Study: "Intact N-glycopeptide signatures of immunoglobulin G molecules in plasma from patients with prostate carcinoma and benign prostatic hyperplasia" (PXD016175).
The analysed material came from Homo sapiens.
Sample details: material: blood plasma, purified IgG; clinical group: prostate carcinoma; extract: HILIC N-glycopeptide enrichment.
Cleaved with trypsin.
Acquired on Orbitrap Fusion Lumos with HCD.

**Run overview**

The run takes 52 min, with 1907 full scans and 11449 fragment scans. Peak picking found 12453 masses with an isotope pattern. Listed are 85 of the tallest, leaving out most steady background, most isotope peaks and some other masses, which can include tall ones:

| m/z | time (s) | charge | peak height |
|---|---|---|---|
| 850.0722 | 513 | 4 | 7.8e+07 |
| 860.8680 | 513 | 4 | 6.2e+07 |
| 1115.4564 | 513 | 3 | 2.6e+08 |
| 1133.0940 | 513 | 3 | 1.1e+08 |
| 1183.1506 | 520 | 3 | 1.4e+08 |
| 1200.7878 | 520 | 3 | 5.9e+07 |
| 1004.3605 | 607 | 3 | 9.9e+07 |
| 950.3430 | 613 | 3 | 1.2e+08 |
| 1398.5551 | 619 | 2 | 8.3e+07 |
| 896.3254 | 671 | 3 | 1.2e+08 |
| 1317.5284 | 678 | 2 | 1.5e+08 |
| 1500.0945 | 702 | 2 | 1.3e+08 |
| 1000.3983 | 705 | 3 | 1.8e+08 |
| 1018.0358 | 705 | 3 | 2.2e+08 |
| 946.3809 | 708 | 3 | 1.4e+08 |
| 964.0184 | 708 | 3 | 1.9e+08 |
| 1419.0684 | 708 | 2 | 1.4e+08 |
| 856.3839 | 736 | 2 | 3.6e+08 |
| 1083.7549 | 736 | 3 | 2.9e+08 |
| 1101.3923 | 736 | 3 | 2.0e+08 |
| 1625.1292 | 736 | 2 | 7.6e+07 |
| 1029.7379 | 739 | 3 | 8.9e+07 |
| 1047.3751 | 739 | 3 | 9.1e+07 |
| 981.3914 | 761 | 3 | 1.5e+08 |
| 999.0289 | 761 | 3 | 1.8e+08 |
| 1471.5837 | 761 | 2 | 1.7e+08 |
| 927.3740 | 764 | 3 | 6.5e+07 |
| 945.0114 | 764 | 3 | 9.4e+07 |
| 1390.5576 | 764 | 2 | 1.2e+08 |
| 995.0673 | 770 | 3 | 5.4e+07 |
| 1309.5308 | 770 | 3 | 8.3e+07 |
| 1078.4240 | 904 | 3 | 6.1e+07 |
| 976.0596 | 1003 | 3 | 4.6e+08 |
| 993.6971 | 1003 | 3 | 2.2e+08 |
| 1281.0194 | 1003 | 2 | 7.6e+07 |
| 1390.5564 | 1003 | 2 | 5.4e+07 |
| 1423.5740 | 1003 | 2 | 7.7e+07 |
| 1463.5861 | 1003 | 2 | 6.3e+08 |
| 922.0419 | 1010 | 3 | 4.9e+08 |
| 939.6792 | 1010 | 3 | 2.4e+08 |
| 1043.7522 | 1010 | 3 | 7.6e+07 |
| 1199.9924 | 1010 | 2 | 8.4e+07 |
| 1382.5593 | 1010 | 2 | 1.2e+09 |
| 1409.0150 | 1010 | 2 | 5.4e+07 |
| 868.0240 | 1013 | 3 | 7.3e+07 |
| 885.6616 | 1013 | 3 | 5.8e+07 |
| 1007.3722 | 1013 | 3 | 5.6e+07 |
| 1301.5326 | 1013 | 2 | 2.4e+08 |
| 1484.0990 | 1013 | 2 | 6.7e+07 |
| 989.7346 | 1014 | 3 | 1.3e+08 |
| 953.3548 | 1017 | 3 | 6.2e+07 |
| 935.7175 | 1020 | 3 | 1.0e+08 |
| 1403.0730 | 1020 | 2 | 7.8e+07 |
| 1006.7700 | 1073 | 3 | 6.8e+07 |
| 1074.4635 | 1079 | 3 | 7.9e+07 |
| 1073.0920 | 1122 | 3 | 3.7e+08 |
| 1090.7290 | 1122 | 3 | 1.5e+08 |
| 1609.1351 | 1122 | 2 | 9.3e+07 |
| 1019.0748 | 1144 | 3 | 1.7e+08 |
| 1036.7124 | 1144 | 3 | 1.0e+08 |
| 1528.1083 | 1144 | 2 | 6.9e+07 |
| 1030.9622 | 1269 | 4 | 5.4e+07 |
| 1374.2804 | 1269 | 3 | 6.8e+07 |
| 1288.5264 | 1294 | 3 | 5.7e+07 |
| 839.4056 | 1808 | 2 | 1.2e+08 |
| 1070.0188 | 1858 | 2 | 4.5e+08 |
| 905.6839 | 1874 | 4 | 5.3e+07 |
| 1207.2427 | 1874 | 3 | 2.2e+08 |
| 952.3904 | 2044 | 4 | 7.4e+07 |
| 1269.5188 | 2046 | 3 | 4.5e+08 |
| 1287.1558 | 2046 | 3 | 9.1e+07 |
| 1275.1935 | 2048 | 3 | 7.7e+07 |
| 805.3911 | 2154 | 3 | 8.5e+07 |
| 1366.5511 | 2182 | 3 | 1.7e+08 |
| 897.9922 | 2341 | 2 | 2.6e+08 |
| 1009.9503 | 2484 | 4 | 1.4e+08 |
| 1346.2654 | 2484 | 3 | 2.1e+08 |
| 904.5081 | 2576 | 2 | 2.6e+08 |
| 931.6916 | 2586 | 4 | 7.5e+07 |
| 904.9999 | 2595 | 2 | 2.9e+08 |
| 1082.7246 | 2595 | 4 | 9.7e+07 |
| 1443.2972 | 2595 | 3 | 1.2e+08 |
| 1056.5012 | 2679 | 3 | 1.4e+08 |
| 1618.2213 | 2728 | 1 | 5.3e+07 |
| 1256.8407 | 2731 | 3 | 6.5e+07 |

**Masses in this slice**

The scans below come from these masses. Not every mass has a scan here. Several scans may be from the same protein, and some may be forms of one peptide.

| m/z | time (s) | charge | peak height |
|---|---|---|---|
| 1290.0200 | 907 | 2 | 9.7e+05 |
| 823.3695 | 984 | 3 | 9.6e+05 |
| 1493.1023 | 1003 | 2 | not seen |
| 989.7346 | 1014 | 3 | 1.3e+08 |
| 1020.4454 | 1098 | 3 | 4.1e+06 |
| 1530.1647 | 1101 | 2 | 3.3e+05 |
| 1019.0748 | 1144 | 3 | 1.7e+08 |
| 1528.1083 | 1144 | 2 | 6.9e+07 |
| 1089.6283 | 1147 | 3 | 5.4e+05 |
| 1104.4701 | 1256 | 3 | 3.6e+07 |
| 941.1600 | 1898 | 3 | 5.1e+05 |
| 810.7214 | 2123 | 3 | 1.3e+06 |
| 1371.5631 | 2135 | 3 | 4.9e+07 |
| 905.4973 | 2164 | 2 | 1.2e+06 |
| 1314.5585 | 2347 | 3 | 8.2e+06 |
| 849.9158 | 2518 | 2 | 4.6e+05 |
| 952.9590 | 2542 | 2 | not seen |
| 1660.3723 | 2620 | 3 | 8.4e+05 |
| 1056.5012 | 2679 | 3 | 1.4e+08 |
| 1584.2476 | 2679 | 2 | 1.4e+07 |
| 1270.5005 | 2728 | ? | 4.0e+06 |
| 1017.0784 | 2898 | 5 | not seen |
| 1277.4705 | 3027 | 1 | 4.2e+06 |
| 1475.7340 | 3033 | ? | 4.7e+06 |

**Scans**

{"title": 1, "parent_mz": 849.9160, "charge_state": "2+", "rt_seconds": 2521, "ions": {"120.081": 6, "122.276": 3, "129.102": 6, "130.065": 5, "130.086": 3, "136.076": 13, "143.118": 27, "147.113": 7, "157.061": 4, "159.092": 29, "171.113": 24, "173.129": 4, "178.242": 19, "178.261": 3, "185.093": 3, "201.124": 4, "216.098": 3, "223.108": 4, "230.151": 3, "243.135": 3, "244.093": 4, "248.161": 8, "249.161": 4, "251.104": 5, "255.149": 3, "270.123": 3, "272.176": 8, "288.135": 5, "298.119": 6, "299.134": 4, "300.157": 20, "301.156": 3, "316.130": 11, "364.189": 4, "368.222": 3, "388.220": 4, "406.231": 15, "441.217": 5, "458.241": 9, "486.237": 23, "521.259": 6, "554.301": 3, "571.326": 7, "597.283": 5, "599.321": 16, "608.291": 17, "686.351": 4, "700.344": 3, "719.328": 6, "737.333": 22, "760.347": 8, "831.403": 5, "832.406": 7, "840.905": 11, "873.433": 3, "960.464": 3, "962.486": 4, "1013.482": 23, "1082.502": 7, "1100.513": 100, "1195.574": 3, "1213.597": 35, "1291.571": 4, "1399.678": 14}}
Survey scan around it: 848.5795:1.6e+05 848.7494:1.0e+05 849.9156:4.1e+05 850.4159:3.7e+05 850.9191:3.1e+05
Assignment: QTSSSSFQYM(ox)YLLK 0.40; else KKDPETYEVDSGTTK selected as M+1 0.10
The evidence is split between these peptides.
Source protein: Fibrinogen beta chain (FGB, P02675), if the peptide is right
Marked peaks, assuming the first: 136.076 (immonium Y), 840.905 (precursor-H2O 2+), 147.113 (y1), 129.102 (y1-H2O), 120.081 (immonium F), 299.134 (b3-H2O), 130.086 (y1-NH3)

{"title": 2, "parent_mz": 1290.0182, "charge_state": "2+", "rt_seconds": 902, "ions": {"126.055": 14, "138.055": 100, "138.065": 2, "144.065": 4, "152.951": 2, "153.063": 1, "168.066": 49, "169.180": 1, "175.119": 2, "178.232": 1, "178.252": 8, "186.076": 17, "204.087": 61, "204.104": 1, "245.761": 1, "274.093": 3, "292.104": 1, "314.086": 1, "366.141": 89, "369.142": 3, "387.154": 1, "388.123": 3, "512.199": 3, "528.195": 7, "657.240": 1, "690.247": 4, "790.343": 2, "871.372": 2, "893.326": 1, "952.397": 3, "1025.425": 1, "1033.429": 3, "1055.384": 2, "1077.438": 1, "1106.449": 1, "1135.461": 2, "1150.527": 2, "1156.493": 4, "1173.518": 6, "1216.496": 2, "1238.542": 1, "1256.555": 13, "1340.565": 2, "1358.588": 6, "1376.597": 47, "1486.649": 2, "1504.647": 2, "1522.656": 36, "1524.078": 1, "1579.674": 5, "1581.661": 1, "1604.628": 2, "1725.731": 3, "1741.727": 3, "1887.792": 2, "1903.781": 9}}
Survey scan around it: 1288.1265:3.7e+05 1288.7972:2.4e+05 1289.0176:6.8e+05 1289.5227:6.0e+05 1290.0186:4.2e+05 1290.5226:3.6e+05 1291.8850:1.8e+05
Assignment: QETNM(ox)ANFSYR with an N-glycan of about 1200 Da, composition not settled, taking the precursor as the M+2 isotope peak 0.90
Source protein: Ras-associated and pleckstrin homology domains-containing protein 1 (RAPH1, Q70E73)
Marked peaks: 138.055 (oxonium HexNAc fragment), 366.141 (oxonium HexHexNAc), 204.087 (oxonium HexNAc), 168.066 (oxonium HexNAc-2H2O), 1376.597 (Y0), 186.076 (oxonium HexNAc-H2O), 528.195 (oxonium Hex2HexNAc), 1579.674 (Y1), 144.065 (oxonium HexNAc fragment), 1725.731 (Y1+Fuc), 952.397 (b8), 512.199 (oxonium HexHexNAcFuc), 175.119 (y1), 790.343 (Y1 2+)

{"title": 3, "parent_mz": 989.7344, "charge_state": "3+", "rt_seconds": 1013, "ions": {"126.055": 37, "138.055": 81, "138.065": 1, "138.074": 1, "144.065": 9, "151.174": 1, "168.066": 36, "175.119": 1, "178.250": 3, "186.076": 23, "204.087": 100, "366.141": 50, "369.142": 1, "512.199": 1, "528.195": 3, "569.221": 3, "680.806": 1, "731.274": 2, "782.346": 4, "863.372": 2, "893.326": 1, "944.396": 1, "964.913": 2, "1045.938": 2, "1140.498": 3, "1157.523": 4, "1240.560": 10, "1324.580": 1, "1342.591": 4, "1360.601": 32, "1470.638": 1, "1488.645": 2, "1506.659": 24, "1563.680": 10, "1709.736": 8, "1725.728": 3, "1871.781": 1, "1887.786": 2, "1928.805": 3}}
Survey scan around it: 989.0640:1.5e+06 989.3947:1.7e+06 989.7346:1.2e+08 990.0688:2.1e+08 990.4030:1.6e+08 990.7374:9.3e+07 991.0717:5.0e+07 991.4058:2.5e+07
Assignment: no confident match

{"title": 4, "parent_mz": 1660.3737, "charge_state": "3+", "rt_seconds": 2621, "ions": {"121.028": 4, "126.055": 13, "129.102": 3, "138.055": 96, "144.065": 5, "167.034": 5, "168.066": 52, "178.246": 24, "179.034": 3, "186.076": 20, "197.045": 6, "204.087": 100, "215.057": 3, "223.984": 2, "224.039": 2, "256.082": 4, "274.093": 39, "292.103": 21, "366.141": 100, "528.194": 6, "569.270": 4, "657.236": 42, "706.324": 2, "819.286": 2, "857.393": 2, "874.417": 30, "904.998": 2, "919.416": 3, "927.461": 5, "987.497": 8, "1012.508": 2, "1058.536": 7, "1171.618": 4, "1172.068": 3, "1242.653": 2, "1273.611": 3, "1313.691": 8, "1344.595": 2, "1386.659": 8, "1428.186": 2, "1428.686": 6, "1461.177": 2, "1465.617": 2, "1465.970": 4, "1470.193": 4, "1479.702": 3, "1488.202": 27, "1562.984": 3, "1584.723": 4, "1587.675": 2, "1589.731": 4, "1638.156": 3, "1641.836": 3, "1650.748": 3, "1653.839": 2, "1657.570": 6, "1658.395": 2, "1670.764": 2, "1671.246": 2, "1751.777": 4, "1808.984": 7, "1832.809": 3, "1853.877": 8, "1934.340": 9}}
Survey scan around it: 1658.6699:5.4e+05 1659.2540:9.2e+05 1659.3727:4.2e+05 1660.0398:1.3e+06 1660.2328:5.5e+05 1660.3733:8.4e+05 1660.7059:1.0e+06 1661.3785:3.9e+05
Assignment: N(HexNAc4Hex5NeuAc2)ISDGFDGIPDNVDAALALPAHSYSGR selected as M+2 0.90
Source protein: Vitronectin (VTN, P04004)
Marked peaks: 204.087 (oxonium HexNAc), 366.141 (oxonium HexHexNAc), 138.055 (oxonium HexNAc fragment), 168.066 (oxonium HexNAc-2H2O), 657.236 (oxonium HexHexNAcNeuAc), 274.093 (oxonium NeuAc-H2O), 874.417 (y8), 1488.202 (Y1 2+), 292.103 (oxonium NeuAc), 186.076 (oxonium HexNAc-H2O), 1386.659 (Y0 2+), 1313.691 (y13), 987.497 (y9), 1058.536 (y10), 528.194 (oxonium Hex2HexNAc), 144.065 (oxonium HexNAc fragment), 927.461 (y18 2+), 1589.731 (Y2 2+), 1171.618 (y11), 569.270 (y5), 1751.777 (Y4 2+), 1641.836 (y16), 1172.068 (y23 2+), 1832.809 (Y5 2+), 919.416 (b9), 1670.764 (Y3 2+), 706.324 (y6), 1012.508 (y20 2+), 857.393 (y8-NH3), 1344.595 (b13), 1242.653 (y12)

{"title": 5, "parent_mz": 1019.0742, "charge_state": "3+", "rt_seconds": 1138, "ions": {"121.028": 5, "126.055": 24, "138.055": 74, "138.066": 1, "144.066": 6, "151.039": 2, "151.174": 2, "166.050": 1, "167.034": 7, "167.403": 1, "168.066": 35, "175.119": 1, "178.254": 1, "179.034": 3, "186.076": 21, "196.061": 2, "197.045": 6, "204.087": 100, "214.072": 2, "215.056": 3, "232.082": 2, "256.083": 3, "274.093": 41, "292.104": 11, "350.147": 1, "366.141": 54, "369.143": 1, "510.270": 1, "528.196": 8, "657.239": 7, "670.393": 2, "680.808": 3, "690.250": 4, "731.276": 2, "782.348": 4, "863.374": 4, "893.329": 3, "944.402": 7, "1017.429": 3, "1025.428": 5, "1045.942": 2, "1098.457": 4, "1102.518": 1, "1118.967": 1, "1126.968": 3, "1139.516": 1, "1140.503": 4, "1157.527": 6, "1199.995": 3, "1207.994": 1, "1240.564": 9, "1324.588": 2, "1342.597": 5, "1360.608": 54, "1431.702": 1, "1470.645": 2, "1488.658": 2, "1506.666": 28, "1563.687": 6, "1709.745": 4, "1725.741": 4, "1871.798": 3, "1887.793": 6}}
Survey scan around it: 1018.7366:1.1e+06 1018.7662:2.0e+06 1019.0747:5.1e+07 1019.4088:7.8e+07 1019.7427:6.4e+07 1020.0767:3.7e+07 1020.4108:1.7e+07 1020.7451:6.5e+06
Assignment: EEQFN(HexNAc4Hex4Fuc1NeuAc1)STFR 0.90
Source protein: Immunoglobulin heavy constant gamma 2 (IGHG2, P01859)
Marked peaks: 204.087 (oxonium HexNAc), 138.055 (oxonium HexNAc fragment), 1360.608 (Y1), 366.141 (oxonium HexHexNAc), 274.093 (oxonium NeuAc-H2O), 168.066 (oxonium HexNAc-2H2O), 1506.666 (Y1+Fuc), 186.076 (oxonium HexNAc-H2O), 292.104 (oxonium NeuAc), 528.196 (oxonium Hex2HexNAc), 657.239 (oxonium HexHexNAcNeuAc), 944.402 (Y4 2+), 144.066 (oxonium HexNAc fragment), 1887.793 (Y4), 1563.687 (Y2), 1157.527 (Y0), 1025.428 (Y5 2+), 1725.741 (Y3), 782.348 (Y2 2+), 863.374 (Y3 2+), 1709.745 (Y2+Fuc), 680.808 (Y1 2+), 369.143 (b3-H2O), 175.119 (y1), 510.270 (y4)

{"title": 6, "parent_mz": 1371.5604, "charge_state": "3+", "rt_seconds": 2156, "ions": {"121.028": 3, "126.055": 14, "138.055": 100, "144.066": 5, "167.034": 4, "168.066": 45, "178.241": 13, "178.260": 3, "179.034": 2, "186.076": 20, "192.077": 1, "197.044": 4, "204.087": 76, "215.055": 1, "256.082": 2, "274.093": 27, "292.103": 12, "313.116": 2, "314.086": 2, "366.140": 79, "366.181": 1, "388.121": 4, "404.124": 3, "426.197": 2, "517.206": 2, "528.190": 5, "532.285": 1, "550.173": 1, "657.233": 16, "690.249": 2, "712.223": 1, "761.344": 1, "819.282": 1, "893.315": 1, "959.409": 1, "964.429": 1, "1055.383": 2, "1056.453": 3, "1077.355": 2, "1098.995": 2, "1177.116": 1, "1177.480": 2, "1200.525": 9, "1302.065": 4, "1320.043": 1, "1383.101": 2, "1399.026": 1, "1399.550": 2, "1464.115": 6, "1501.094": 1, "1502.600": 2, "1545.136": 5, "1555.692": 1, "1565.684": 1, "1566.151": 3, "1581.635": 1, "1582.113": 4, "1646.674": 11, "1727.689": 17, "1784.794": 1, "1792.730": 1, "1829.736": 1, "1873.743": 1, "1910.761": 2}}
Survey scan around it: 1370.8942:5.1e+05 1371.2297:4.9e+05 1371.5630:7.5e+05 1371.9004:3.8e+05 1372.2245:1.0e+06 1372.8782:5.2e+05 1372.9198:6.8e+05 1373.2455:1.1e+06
Assignment: DQC(cam)IVDDITYNVN(HexNAc4Hex5NeuAc1)DTFHK selected as M+2 0.90
Source protein: Fibronectin (FN1, P02751)
Marked peaks: 138.055 (oxonium HexNAc fragment), 366.140 (oxonium HexHexNAc), 204.087 (oxonium HexNAc), 168.066 (oxonium HexNAc-2H2O), 274.093 (oxonium NeuAc-H2O), 186.076 (oxonium HexNAc-H2O), 657.233 (oxonium HexHexNAcNeuAc), 292.103 (oxonium NeuAc), 1200.525 (Y1 2+), 1464.115 (Y4 2+), 144.066 (oxonium HexNAc fragment), 1545.136 (Y5 2+), 528.190 (oxonium Hex2HexNAc), 1302.065 (Y2 2+), 404.124 (b3), 1383.101 (Y3 2+), 517.206 (b4), 1098.995 (Y0 2+), 959.409 (b8), 532.285 (y4)

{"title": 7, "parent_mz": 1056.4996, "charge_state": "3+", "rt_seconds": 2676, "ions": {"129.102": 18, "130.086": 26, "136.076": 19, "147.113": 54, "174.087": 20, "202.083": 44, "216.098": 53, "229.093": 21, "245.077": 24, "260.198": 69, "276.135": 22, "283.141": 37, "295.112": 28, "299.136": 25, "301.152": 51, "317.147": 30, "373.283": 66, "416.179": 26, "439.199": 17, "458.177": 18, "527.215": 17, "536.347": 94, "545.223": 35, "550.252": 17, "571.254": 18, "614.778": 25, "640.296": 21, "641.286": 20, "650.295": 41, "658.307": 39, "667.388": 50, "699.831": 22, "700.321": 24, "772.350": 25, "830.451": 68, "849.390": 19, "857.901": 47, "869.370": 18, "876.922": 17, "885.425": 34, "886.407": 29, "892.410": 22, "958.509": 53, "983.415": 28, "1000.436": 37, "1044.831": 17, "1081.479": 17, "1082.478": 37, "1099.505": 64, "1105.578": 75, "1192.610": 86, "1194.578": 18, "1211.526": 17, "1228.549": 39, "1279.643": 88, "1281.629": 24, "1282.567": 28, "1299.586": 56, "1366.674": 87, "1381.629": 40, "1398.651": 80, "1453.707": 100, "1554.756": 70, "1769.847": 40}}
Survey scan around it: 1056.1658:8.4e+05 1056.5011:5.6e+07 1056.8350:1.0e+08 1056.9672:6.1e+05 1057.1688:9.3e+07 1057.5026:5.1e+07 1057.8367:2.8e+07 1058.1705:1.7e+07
Assignment: NSVDELNNNVEAVSQTSSSSFQYMYLLK 0.99
Source protein: Fibrinogen beta chain (FGB, P02675)
Marked peaks: 1453.707 (y12), 536.347 (y4), 1279.643 (y10), 1366.674 (y11), 1192.610 (y9), 1398.651 (b13), 1105.578 (y8), 1554.756 (y13), 260.198 (y2), 830.451 (y6), 373.283 (y3), 1099.505 (b10), 1299.586 (b12), 147.113 (y1), 216.098 (int(SQ)), 958.509 (y7), 301.152 (b3), 667.388 (y5), 202.083 (b2), 1769.847 (y15), 1381.629 (b13-NH3), 1228.549 (b11), 658.307 (b6), 1000.436 (b9), 283.141 (b3-H2O), 1082.478 (b10-NH3), 545.223 (b5), 885.425 (y15 2+), 317.147 (int(SQT)), 295.112 (int(YM)), 983.415 (b9-NH3), 1282.567 (b12-NH3), 416.179 (b4), 130.086 (y1-NH3), 299.136 (int(SQT-H2O)), 772.350 (b7), 245.077 (int(DE)), 276.135 (int(FQ)), 640.296 (b6-H2O), 229.093 (int(NN)), 641.286 (b6-NH3), 174.087 (a2), 136.076 (immonium Y), 129.102 (y1-H2O), 458.177 (int(YMY)), 869.370 (b8-NH3), 1211.526 (b11-NH3), 527.215 (b5-H2O), 876.922 (y15-NH3 2+), 439.199 (int(FQY))

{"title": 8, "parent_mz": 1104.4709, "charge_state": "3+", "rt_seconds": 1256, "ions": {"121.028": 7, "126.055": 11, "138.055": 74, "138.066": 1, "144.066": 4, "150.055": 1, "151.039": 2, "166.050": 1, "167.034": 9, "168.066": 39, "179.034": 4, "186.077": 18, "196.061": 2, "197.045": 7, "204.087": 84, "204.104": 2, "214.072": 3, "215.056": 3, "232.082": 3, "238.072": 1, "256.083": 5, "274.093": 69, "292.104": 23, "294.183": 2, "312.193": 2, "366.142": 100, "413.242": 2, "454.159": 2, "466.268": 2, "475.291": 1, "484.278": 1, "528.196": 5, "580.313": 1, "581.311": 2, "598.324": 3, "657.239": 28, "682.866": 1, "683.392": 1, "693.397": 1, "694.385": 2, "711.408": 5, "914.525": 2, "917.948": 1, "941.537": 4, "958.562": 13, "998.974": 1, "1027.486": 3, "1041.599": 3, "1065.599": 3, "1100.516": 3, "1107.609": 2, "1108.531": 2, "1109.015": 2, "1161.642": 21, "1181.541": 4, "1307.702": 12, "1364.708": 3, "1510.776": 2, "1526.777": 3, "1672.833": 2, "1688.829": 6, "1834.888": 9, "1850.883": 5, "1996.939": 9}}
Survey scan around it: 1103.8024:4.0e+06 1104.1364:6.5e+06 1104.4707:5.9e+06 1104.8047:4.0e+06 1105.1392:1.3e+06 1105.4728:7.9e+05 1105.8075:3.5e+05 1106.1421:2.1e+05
Assignment: TPLTAN(HexNAc4Hex5Fuc1NeuAc2)ITK selected as M+2 0.90
Source protein: Immunoglobulin alpha-2 heavy chain (P0DOX2) (or a close relative)
Marked peaks: 366.142 (oxonium HexHexNAc), 204.087 (oxonium HexNAc), 138.055 (oxonium HexNAc fragment), 274.093 (oxonium NeuAc-H2O), 168.066 (oxonium HexNAc-2H2O), 657.239 (oxonium HexHexNAcNeuAc), 292.104 (oxonium NeuAc), 1161.642 (Y1), 186.077 (oxonium HexNAc-H2O), 958.562 (Y0), 1307.702 (Y1+Fuc), 1688.829 (Y4), 711.408 (b7), 1850.883 (Y5), 528.196 (oxonium Hex2HexNAc), 144.066 (oxonium HexNAc fragment), 598.324 (b6), 1526.777 (Y3), 581.311 (b6-H2O M+1), 1510.776 (Y2+Fuc), 694.385 (b7-NH3), 413.242 (b4), 466.268 (b5-H2O), 294.183 (b3-H2O), 312.193 (b3), 475.291 (y4), 484.278 (b5), 682.866 (Y2 2+), 693.397 (b7-H2O), 580.313 (b6-H2O)

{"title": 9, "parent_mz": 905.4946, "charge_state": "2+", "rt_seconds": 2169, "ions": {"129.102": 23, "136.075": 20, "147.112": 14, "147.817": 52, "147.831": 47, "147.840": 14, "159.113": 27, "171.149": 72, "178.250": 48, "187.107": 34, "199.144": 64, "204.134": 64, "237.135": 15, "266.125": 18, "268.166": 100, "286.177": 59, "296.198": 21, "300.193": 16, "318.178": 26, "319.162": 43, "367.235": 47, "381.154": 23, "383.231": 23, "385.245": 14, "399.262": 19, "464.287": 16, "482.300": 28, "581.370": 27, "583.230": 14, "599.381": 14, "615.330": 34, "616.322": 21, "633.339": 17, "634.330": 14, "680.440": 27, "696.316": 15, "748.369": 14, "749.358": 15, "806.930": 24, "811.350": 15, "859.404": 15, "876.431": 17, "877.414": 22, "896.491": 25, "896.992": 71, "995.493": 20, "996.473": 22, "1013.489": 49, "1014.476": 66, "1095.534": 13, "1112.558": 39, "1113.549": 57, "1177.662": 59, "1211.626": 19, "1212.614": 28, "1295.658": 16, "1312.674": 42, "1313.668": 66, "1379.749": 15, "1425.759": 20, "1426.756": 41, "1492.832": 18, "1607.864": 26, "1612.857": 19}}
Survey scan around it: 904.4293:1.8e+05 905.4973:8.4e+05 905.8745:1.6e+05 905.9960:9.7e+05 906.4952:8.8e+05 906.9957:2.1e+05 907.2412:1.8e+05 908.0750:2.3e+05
Assignment: VVSVLTVVHQDW(ox)LNGK 0.90
Source protein: Immunoglobulin heavy constant gamma 2 (IGHG2, P01859)
Marked peaks: 268.166 (b3-H2O), 171.149 (a2), 896.992 (precursor-NH3 2+), 1313.668 (y11 M+1), 204.134 (y2), 199.144 (b2), 286.177 (b3), 1177.662 (b11), 1013.489 (y8), 367.235 (b4-H2O), 1312.674 (y11), 1112.558 (y9), 187.107 (y2-NH3), 581.370 (b6-H2O), 680.440 (b7-H2O), 318.178 (y3), 896.491 (precursor-H2O 2+), 381.154 (int(HQD)), 129.102 (y1-H2O), 996.473 (y8-NH3), 616.322 (y5-NH3), 1425.759 (y12), 995.493 (y8-H2O), 1211.626 (y10), 399.262 (int(VSVL)), 1492.832 (b13), 266.125 (int(HQ)), 633.339 (y5), 876.431 (y7), 300.193 (int(SVL)), 1295.658 (y11-NH3), 1379.749 (b12), 859.404 (y7-NH3), 237.135 (int(VH)), 385.245 (b4), 599.381 (b6), 583.230 (int(HQDW(ox))), 748.369 (y6), 147.112 (y1), 1095.534 (y9-NH3)

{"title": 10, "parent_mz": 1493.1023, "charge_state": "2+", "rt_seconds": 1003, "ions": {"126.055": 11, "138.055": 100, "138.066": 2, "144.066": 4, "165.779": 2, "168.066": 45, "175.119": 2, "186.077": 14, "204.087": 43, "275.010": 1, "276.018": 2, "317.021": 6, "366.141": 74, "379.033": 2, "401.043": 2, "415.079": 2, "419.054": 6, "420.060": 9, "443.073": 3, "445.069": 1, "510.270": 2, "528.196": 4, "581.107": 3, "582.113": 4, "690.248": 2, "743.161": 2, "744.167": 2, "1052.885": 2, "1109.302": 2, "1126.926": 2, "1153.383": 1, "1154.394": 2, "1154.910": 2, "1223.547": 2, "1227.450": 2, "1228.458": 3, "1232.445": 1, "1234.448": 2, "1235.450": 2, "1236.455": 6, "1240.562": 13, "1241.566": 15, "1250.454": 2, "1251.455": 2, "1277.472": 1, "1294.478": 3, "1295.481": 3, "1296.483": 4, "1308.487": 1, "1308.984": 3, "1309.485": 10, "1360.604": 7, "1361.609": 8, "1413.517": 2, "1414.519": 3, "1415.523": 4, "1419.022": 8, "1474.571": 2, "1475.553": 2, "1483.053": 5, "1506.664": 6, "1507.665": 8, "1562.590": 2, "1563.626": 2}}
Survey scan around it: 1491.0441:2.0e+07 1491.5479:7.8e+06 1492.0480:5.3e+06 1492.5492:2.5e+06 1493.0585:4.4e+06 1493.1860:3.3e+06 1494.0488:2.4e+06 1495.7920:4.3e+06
Assignment: none found

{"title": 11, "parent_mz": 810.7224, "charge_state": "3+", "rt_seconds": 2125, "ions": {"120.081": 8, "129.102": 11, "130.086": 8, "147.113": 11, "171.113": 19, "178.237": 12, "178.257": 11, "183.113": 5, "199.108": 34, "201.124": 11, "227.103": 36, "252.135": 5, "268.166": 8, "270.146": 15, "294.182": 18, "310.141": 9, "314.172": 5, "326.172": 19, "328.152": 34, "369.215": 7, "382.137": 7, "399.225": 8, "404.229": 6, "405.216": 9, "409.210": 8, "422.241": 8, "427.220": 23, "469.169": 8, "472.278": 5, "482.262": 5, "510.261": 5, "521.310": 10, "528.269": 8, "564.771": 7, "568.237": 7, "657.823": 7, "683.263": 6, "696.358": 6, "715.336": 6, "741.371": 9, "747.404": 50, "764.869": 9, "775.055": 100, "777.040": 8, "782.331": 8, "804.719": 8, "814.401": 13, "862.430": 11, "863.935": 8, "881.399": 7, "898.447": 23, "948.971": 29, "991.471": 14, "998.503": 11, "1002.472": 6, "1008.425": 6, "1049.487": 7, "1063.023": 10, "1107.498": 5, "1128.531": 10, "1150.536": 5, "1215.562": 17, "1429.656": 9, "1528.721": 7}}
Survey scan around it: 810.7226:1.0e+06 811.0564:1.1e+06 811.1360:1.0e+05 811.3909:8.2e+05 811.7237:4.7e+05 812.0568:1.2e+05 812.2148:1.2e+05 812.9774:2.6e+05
Assignment: unassigned

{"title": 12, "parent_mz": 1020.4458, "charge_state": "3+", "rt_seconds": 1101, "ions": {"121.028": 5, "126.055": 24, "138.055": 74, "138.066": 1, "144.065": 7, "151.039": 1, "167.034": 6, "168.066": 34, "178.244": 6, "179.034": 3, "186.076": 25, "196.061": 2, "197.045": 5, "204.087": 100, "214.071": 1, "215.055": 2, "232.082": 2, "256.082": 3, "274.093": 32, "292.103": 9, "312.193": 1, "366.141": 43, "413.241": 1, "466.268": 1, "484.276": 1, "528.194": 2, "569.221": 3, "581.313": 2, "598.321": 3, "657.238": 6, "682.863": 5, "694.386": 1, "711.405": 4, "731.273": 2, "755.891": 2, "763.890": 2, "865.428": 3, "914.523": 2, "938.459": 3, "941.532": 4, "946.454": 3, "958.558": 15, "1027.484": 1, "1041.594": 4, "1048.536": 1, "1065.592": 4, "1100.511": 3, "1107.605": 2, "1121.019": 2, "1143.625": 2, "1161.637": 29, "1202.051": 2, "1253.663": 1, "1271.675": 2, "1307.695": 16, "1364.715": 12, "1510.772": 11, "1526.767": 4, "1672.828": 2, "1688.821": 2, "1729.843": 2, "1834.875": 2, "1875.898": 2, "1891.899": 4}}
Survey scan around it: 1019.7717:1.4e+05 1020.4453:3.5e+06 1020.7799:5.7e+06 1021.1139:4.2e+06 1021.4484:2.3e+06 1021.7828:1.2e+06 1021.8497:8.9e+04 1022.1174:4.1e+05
Assignment: TPLTAN(HexNAc5Hex4Fuc1NeuAc1)ITK 0.90
Source protein: Immunoglobulin alpha-2 heavy chain (P0DOX2) (or a close relative)
Marked peaks: 204.087 (oxonium HexNAc), 138.055 (oxonium HexNAc fragment), 366.141 (oxonium HexHexNAc), 168.066 (oxonium HexNAc-2H2O), 274.093 (oxonium NeuAc-H2O), 1161.637 (Y1), 186.076 (oxonium HexNAc-H2O), 1307.695 (Y1+Fuc), 958.558 (Y0), 1364.715 (Y2), 1510.772 (Y2+Fuc), 292.103 (oxonium NeuAc), 144.065 (oxonium HexNAc fragment), 657.238 (oxonium HexHexNAcNeuAc), 682.863 (Y2 2+), 1526.767 (Y3), 711.405 (b7), 598.321 (b6), 528.194 (oxonium Hex2HexNAc), 1688.821 (Y4), 755.891 (Y2+Fuc 2+), 763.890 (Y3 2+), 466.268 (b5-H2O), 312.193 (b3), 413.241 (b4), 484.276 (b5)

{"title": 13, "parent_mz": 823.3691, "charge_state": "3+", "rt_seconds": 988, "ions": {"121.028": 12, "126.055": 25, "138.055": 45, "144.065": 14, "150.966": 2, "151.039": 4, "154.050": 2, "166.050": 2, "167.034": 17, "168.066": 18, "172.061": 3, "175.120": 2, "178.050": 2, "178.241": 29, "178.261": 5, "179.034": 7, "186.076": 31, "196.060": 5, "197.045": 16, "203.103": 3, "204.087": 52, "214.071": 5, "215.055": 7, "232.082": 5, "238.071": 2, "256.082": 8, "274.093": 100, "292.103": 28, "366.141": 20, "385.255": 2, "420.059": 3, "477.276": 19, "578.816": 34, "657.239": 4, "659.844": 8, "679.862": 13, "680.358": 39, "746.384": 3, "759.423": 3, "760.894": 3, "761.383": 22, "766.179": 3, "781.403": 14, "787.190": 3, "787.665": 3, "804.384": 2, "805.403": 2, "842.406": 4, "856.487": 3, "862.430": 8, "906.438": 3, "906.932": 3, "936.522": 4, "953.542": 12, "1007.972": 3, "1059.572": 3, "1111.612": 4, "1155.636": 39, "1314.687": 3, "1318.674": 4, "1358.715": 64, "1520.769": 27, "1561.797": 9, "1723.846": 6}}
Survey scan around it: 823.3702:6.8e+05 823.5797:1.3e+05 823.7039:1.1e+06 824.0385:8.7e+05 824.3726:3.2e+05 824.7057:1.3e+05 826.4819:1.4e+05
Assignment: TTPPTTATPIR and O-linked sugar of composition HexNAc2Hex2NeuAc2 (+1312.455 Da), position not fixed by the fragments 0.90
Source protein: Fibronectin (FN1, P02751)
Marked peaks: 274.093 (oxonium NeuAc-H2O), 1358.715 (Y1), 204.087 (oxonium HexNAc), 138.055 (oxonium HexNAc fragment), 1155.636 (Y0), 186.076 (oxonium HexNAc-H2O), 292.103 (oxonium NeuAc), 366.141 (oxonium HexHexNAc), 477.276 (y9 2+), 168.066 (oxonium HexNAc-2H2O), 144.065 (oxonium HexNAc fragment), 679.862 (Y1 2+), 953.542 (y9), 657.239 (oxonium HexHexNAcNeuAc), 936.522 (y9-NH3), 203.103 (b2), 856.487 (y8), 175.120 (y1), 385.255 (y3)

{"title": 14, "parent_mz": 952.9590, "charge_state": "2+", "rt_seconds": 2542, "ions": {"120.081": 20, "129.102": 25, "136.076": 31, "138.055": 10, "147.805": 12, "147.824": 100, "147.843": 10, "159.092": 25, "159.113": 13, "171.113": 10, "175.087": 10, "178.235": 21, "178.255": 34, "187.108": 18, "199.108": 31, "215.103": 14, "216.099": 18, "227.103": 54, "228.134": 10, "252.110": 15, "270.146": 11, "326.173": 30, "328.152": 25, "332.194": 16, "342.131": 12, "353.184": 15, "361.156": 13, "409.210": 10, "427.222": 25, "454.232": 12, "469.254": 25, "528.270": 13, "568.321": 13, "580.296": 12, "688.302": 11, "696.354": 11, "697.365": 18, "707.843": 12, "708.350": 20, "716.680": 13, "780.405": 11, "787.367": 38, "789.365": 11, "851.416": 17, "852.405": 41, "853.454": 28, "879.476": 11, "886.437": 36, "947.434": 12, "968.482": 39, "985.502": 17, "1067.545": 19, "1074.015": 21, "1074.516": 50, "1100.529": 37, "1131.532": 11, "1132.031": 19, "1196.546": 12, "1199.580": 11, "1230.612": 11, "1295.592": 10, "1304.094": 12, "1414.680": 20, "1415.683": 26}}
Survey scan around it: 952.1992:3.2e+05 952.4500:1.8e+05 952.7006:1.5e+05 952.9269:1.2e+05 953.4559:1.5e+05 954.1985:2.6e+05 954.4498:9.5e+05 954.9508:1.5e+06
Assignment: VQFNWYVDGVEVHNAK 0.90
Source protein: Immunoglobulin heavy constant gamma 2 (IGHG2, P01859) (or a close relative)
Marked peaks: 968.482 (y9), 787.367 (b13 2+), 136.076 (immonium Y), 853.454 (y8), 469.254 (y4), 159.092 (immonium W), 129.102 (y1-H2O), 120.081 (immonium F), 1067.545 (y10), 697.365 (y6), 332.194 (y3), 568.321 (y5), 1230.612 (y11), 228.134 (b2)

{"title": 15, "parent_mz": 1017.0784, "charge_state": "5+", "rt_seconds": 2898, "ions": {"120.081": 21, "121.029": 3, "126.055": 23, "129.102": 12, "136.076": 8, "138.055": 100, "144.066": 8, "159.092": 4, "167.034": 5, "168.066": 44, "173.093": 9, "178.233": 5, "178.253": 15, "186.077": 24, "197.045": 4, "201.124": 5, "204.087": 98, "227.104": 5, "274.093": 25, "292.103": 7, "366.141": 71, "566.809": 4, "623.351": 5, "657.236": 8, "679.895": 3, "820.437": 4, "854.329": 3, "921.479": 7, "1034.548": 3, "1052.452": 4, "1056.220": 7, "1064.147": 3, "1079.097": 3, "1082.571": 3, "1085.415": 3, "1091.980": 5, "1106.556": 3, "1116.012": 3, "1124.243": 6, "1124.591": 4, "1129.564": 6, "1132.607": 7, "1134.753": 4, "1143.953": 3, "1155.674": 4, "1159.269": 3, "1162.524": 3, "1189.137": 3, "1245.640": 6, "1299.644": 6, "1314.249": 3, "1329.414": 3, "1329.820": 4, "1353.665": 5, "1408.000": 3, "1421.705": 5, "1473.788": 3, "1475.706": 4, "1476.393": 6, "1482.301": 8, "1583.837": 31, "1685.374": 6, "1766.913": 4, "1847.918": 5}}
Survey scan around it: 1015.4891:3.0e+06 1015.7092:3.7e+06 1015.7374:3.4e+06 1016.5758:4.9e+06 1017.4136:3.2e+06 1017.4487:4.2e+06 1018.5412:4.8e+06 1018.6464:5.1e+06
Assignment: LSLHRPALEDLLLGSEANLTC(cam)TLTGLR carrying about 2118 Da of N-glycan of unsettled composition 0.90
Source protein: Immunoglobulin alpha-2 heavy chain (P0DOX2) (or a close relative)
Marked peaks: 138.055 (oxonium HexNAc fragment), 204.087 (oxonium HexNAc), 366.141 (oxonium HexHexNAc), 168.066 (oxonium HexNAc-2H2O), 1583.837 (Y1 2+), 186.077 (oxonium HexNAc-H2O), 144.066 (oxonium HexNAc fragment), 1482.301 (Y0 2+), 1056.220 (Y1 3+), 921.479 (y8), 1132.607 (b10), 1685.374 (Y2 2+), 623.351 (b11 2+), 201.124 (b2), 1475.706 (y14-NH3), 820.437 (y7), 566.809 (b10 2+), 679.895 (b12 2+)

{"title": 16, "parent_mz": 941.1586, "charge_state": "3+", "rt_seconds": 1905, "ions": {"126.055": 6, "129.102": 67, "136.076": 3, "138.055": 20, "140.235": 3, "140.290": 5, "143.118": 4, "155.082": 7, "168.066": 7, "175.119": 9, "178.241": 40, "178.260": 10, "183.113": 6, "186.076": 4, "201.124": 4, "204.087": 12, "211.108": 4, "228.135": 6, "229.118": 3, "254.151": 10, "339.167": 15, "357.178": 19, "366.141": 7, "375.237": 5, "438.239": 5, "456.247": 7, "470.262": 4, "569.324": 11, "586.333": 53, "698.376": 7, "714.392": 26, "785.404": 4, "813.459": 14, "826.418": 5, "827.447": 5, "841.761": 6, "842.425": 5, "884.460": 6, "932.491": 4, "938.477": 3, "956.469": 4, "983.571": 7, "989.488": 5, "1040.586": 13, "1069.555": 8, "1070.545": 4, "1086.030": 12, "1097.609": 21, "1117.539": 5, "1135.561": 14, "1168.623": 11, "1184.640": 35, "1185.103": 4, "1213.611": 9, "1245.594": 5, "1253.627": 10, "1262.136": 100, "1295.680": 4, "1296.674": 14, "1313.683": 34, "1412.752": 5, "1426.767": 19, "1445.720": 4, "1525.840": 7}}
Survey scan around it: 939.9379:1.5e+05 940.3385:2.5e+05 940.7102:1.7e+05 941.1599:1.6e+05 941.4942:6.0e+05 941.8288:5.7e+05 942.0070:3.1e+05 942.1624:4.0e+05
Assignment: GLKPGVVYEGQLISIQQYGHQEVTR plus a sodium ion in place of a proton (+21.982 Da), site not determined 0.90
Source protein: Fibronectin (FN1, P02751)
Marked peaks: 1262.136 (y22 2+), 357.178 (int(QEV)), 339.167 (int(QEV-H2O)), 1135.561 (y19 2+), 1086.030 (y18 2+), 254.151 (int(PGV)), 1253.627 (y22-NH3 2+), 1213.611 (y21 2+), 175.119 (y1), 841.761 (y22 3+), 884.460 (y23 3+), 375.237 (y3), 1117.539 (y9), 826.418 (y7), 827.447 (y14-H2O 2+), 989.488 (y8), 1245.594 (y10), 1185.103 (y20 2+), 143.118 (a2), 1445.720 (y12), 136.076 (immonium Y)

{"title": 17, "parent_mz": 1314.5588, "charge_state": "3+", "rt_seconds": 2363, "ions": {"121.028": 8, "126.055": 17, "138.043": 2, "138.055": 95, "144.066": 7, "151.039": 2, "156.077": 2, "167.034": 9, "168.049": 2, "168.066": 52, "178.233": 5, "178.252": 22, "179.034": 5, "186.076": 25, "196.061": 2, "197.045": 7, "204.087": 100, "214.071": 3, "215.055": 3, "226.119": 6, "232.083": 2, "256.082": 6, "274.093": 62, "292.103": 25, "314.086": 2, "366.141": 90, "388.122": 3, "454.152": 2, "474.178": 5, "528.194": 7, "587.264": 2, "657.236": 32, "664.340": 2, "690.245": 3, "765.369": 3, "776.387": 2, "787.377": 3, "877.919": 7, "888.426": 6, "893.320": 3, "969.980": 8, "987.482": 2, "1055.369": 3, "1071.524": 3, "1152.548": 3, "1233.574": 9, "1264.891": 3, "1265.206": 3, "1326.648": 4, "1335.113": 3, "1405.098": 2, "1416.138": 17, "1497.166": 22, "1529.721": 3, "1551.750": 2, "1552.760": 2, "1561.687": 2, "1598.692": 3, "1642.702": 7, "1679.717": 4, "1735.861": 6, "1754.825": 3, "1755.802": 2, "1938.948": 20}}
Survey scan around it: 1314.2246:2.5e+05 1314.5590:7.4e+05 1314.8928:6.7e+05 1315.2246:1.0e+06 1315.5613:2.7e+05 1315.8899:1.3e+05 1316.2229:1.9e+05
Assignment: ALPQPQN(HexNAc4Hex5NeuAc2)VTSLLGC(cam)TH selected as M+1 0.90
Source protein: Hemopexin (HPX, P02790)
Marked peaks: 204.087 (oxonium HexNAc), 138.055 (oxonium HexNAc fragment), 366.141 (oxonium HexHexNAc), 274.093 (oxonium NeuAc-H2O), 168.066 (oxonium HexNAc-2H2O), 657.236 (oxonium HexHexNAcNeuAc), 186.076 (oxonium HexNAc-H2O), 292.103 (oxonium NeuAc), 1938.948 (Y1), 1233.574 (Y4 2+), 969.980 (Y1 2+), 528.194 (oxonium Hex2HexNAc), 144.066 (oxonium HexNAc fragment), 888.426 (y8), 226.119 (int(PQ)), 1735.861 (Y0), 474.178 (y4), 1326.648 (y12), 787.377 (y7), 1152.548 (Y3 2+), 1071.524 (Y2 2+), 1552.760 (y14 M+1), 1551.750 (y14), 587.264 (y5), 156.077 (y1), 987.482 (y9), 664.340 (int(PQPQNV)), 776.387 (y14 2+)

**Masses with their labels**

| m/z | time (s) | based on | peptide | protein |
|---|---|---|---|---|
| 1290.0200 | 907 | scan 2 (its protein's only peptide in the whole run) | QETNM(ox)ANFSYR with an N-glycan of about 1200 Da, composition not settled, taking the precursor as the M+2 isotope peak | RAPH1 (rests on one peptide) |
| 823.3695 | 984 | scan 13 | TTPPTTATPIR and O-linked sugar of composition HexNAc2Hex2NeuAc2 (+1312.455 Da), position not fixed by the fragments | FN1 |
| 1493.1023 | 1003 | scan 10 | unknown | - |
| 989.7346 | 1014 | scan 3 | unknown | - |
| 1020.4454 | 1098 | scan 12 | TPLTAN(HexNAc5Hex4Fuc1NeuAc1)ITK | Immunoglobulin alpha-2 heavy chain (P0DOX2) (or a close relative) |
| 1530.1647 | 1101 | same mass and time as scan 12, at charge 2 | TPLTAN(HexNAc5Hex4Fuc1NeuAc1)ITK | Immunoglobulin alpha-2 heavy chain (P0DOX2) (or a close relative) |
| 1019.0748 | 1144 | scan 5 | EEQFN(HexNAc4Hex4Fuc1NeuAc1)STFR | IGHG2 |
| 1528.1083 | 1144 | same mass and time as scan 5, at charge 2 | EEQFN(HexNAc4Hex4Fuc1NeuAc1)STFR | IGHG2 |
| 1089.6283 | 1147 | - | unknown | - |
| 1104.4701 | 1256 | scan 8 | TPLTAN(HexNAc4Hex5Fuc1NeuAc2)ITK selected as M+2 | Immunoglobulin alpha-2 heavy chain (P0DOX2) (or a close relative) |
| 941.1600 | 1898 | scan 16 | GLKPGVVYEGQLISIQQYGHQEVTR with a sodium ion in place of a proton (+21.982 Da); the site is not settled | FN1 |
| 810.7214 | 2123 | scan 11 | unknown | - |
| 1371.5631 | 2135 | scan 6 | DQC(cam)IVDDITYNVN(HexNAc4Hex5NeuAc1)DTFHK selected as M+2 | FN1 |
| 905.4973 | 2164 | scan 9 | VVSVLTVVHQDW(ox)LNGK | IGHG2 |
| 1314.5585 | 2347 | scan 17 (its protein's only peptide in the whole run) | ALPQPQN(HexNAc4Hex5NeuAc2)VTSLLGC(cam)TH selected as M+1 | HPX (rests on one peptide) |
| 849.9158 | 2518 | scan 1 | QTSSSSFQYM(ox)YLLK (only a guess) | FGB, if the peptide is right |
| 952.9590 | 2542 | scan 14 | VQFNWYVDGVEVHNAK | IGHG2 (or a close relative) |
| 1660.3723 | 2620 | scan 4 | N(HexNAc4Hex5NeuAc2)ISDGFDGIPDNVDAALALPAHSYSGR selected as M+2 | VTN |
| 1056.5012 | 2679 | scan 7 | NSVDELNNNVEAVSQTSSSSFQYMYLLK | FGB |
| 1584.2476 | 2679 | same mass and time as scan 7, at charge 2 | NSVDELNNNVEAVSQTSSSSFQYMYLLK | FGB |
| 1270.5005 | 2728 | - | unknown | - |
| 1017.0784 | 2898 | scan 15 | LSLHRPALEDLLLGSEANLTC(cam)TLTGLR with an N-glycan of about 2118 Da, composition not settled | Immunoglobulin alpha-2 heavy chain (P0DOX2) (or a close relative) |
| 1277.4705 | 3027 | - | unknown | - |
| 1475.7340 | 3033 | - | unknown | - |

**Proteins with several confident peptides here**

- Scans 5, 9 and 14: 3 peptides of Immunoglobulin heavy constant gamma 2 (IGHG2, P01859). These scans cover residues 152-167 and 172-196 of its 395 residues. 1 of the peptides could also come from a close relative.
- Scans 6, 13 and 16: 3 peptides of Fibronectin (FN1, P02751). These scans cover residues 516-533, 670-694 and 2151-2161 of its 2477 residues.
- Scans 8, 12 and 15: 2 peptides of Immunoglobulin alpha-2 heavy chain (P0DOX2). These scans cover residues 229-255 and 315-323 of its 455 residues. Each could also come from a close relative.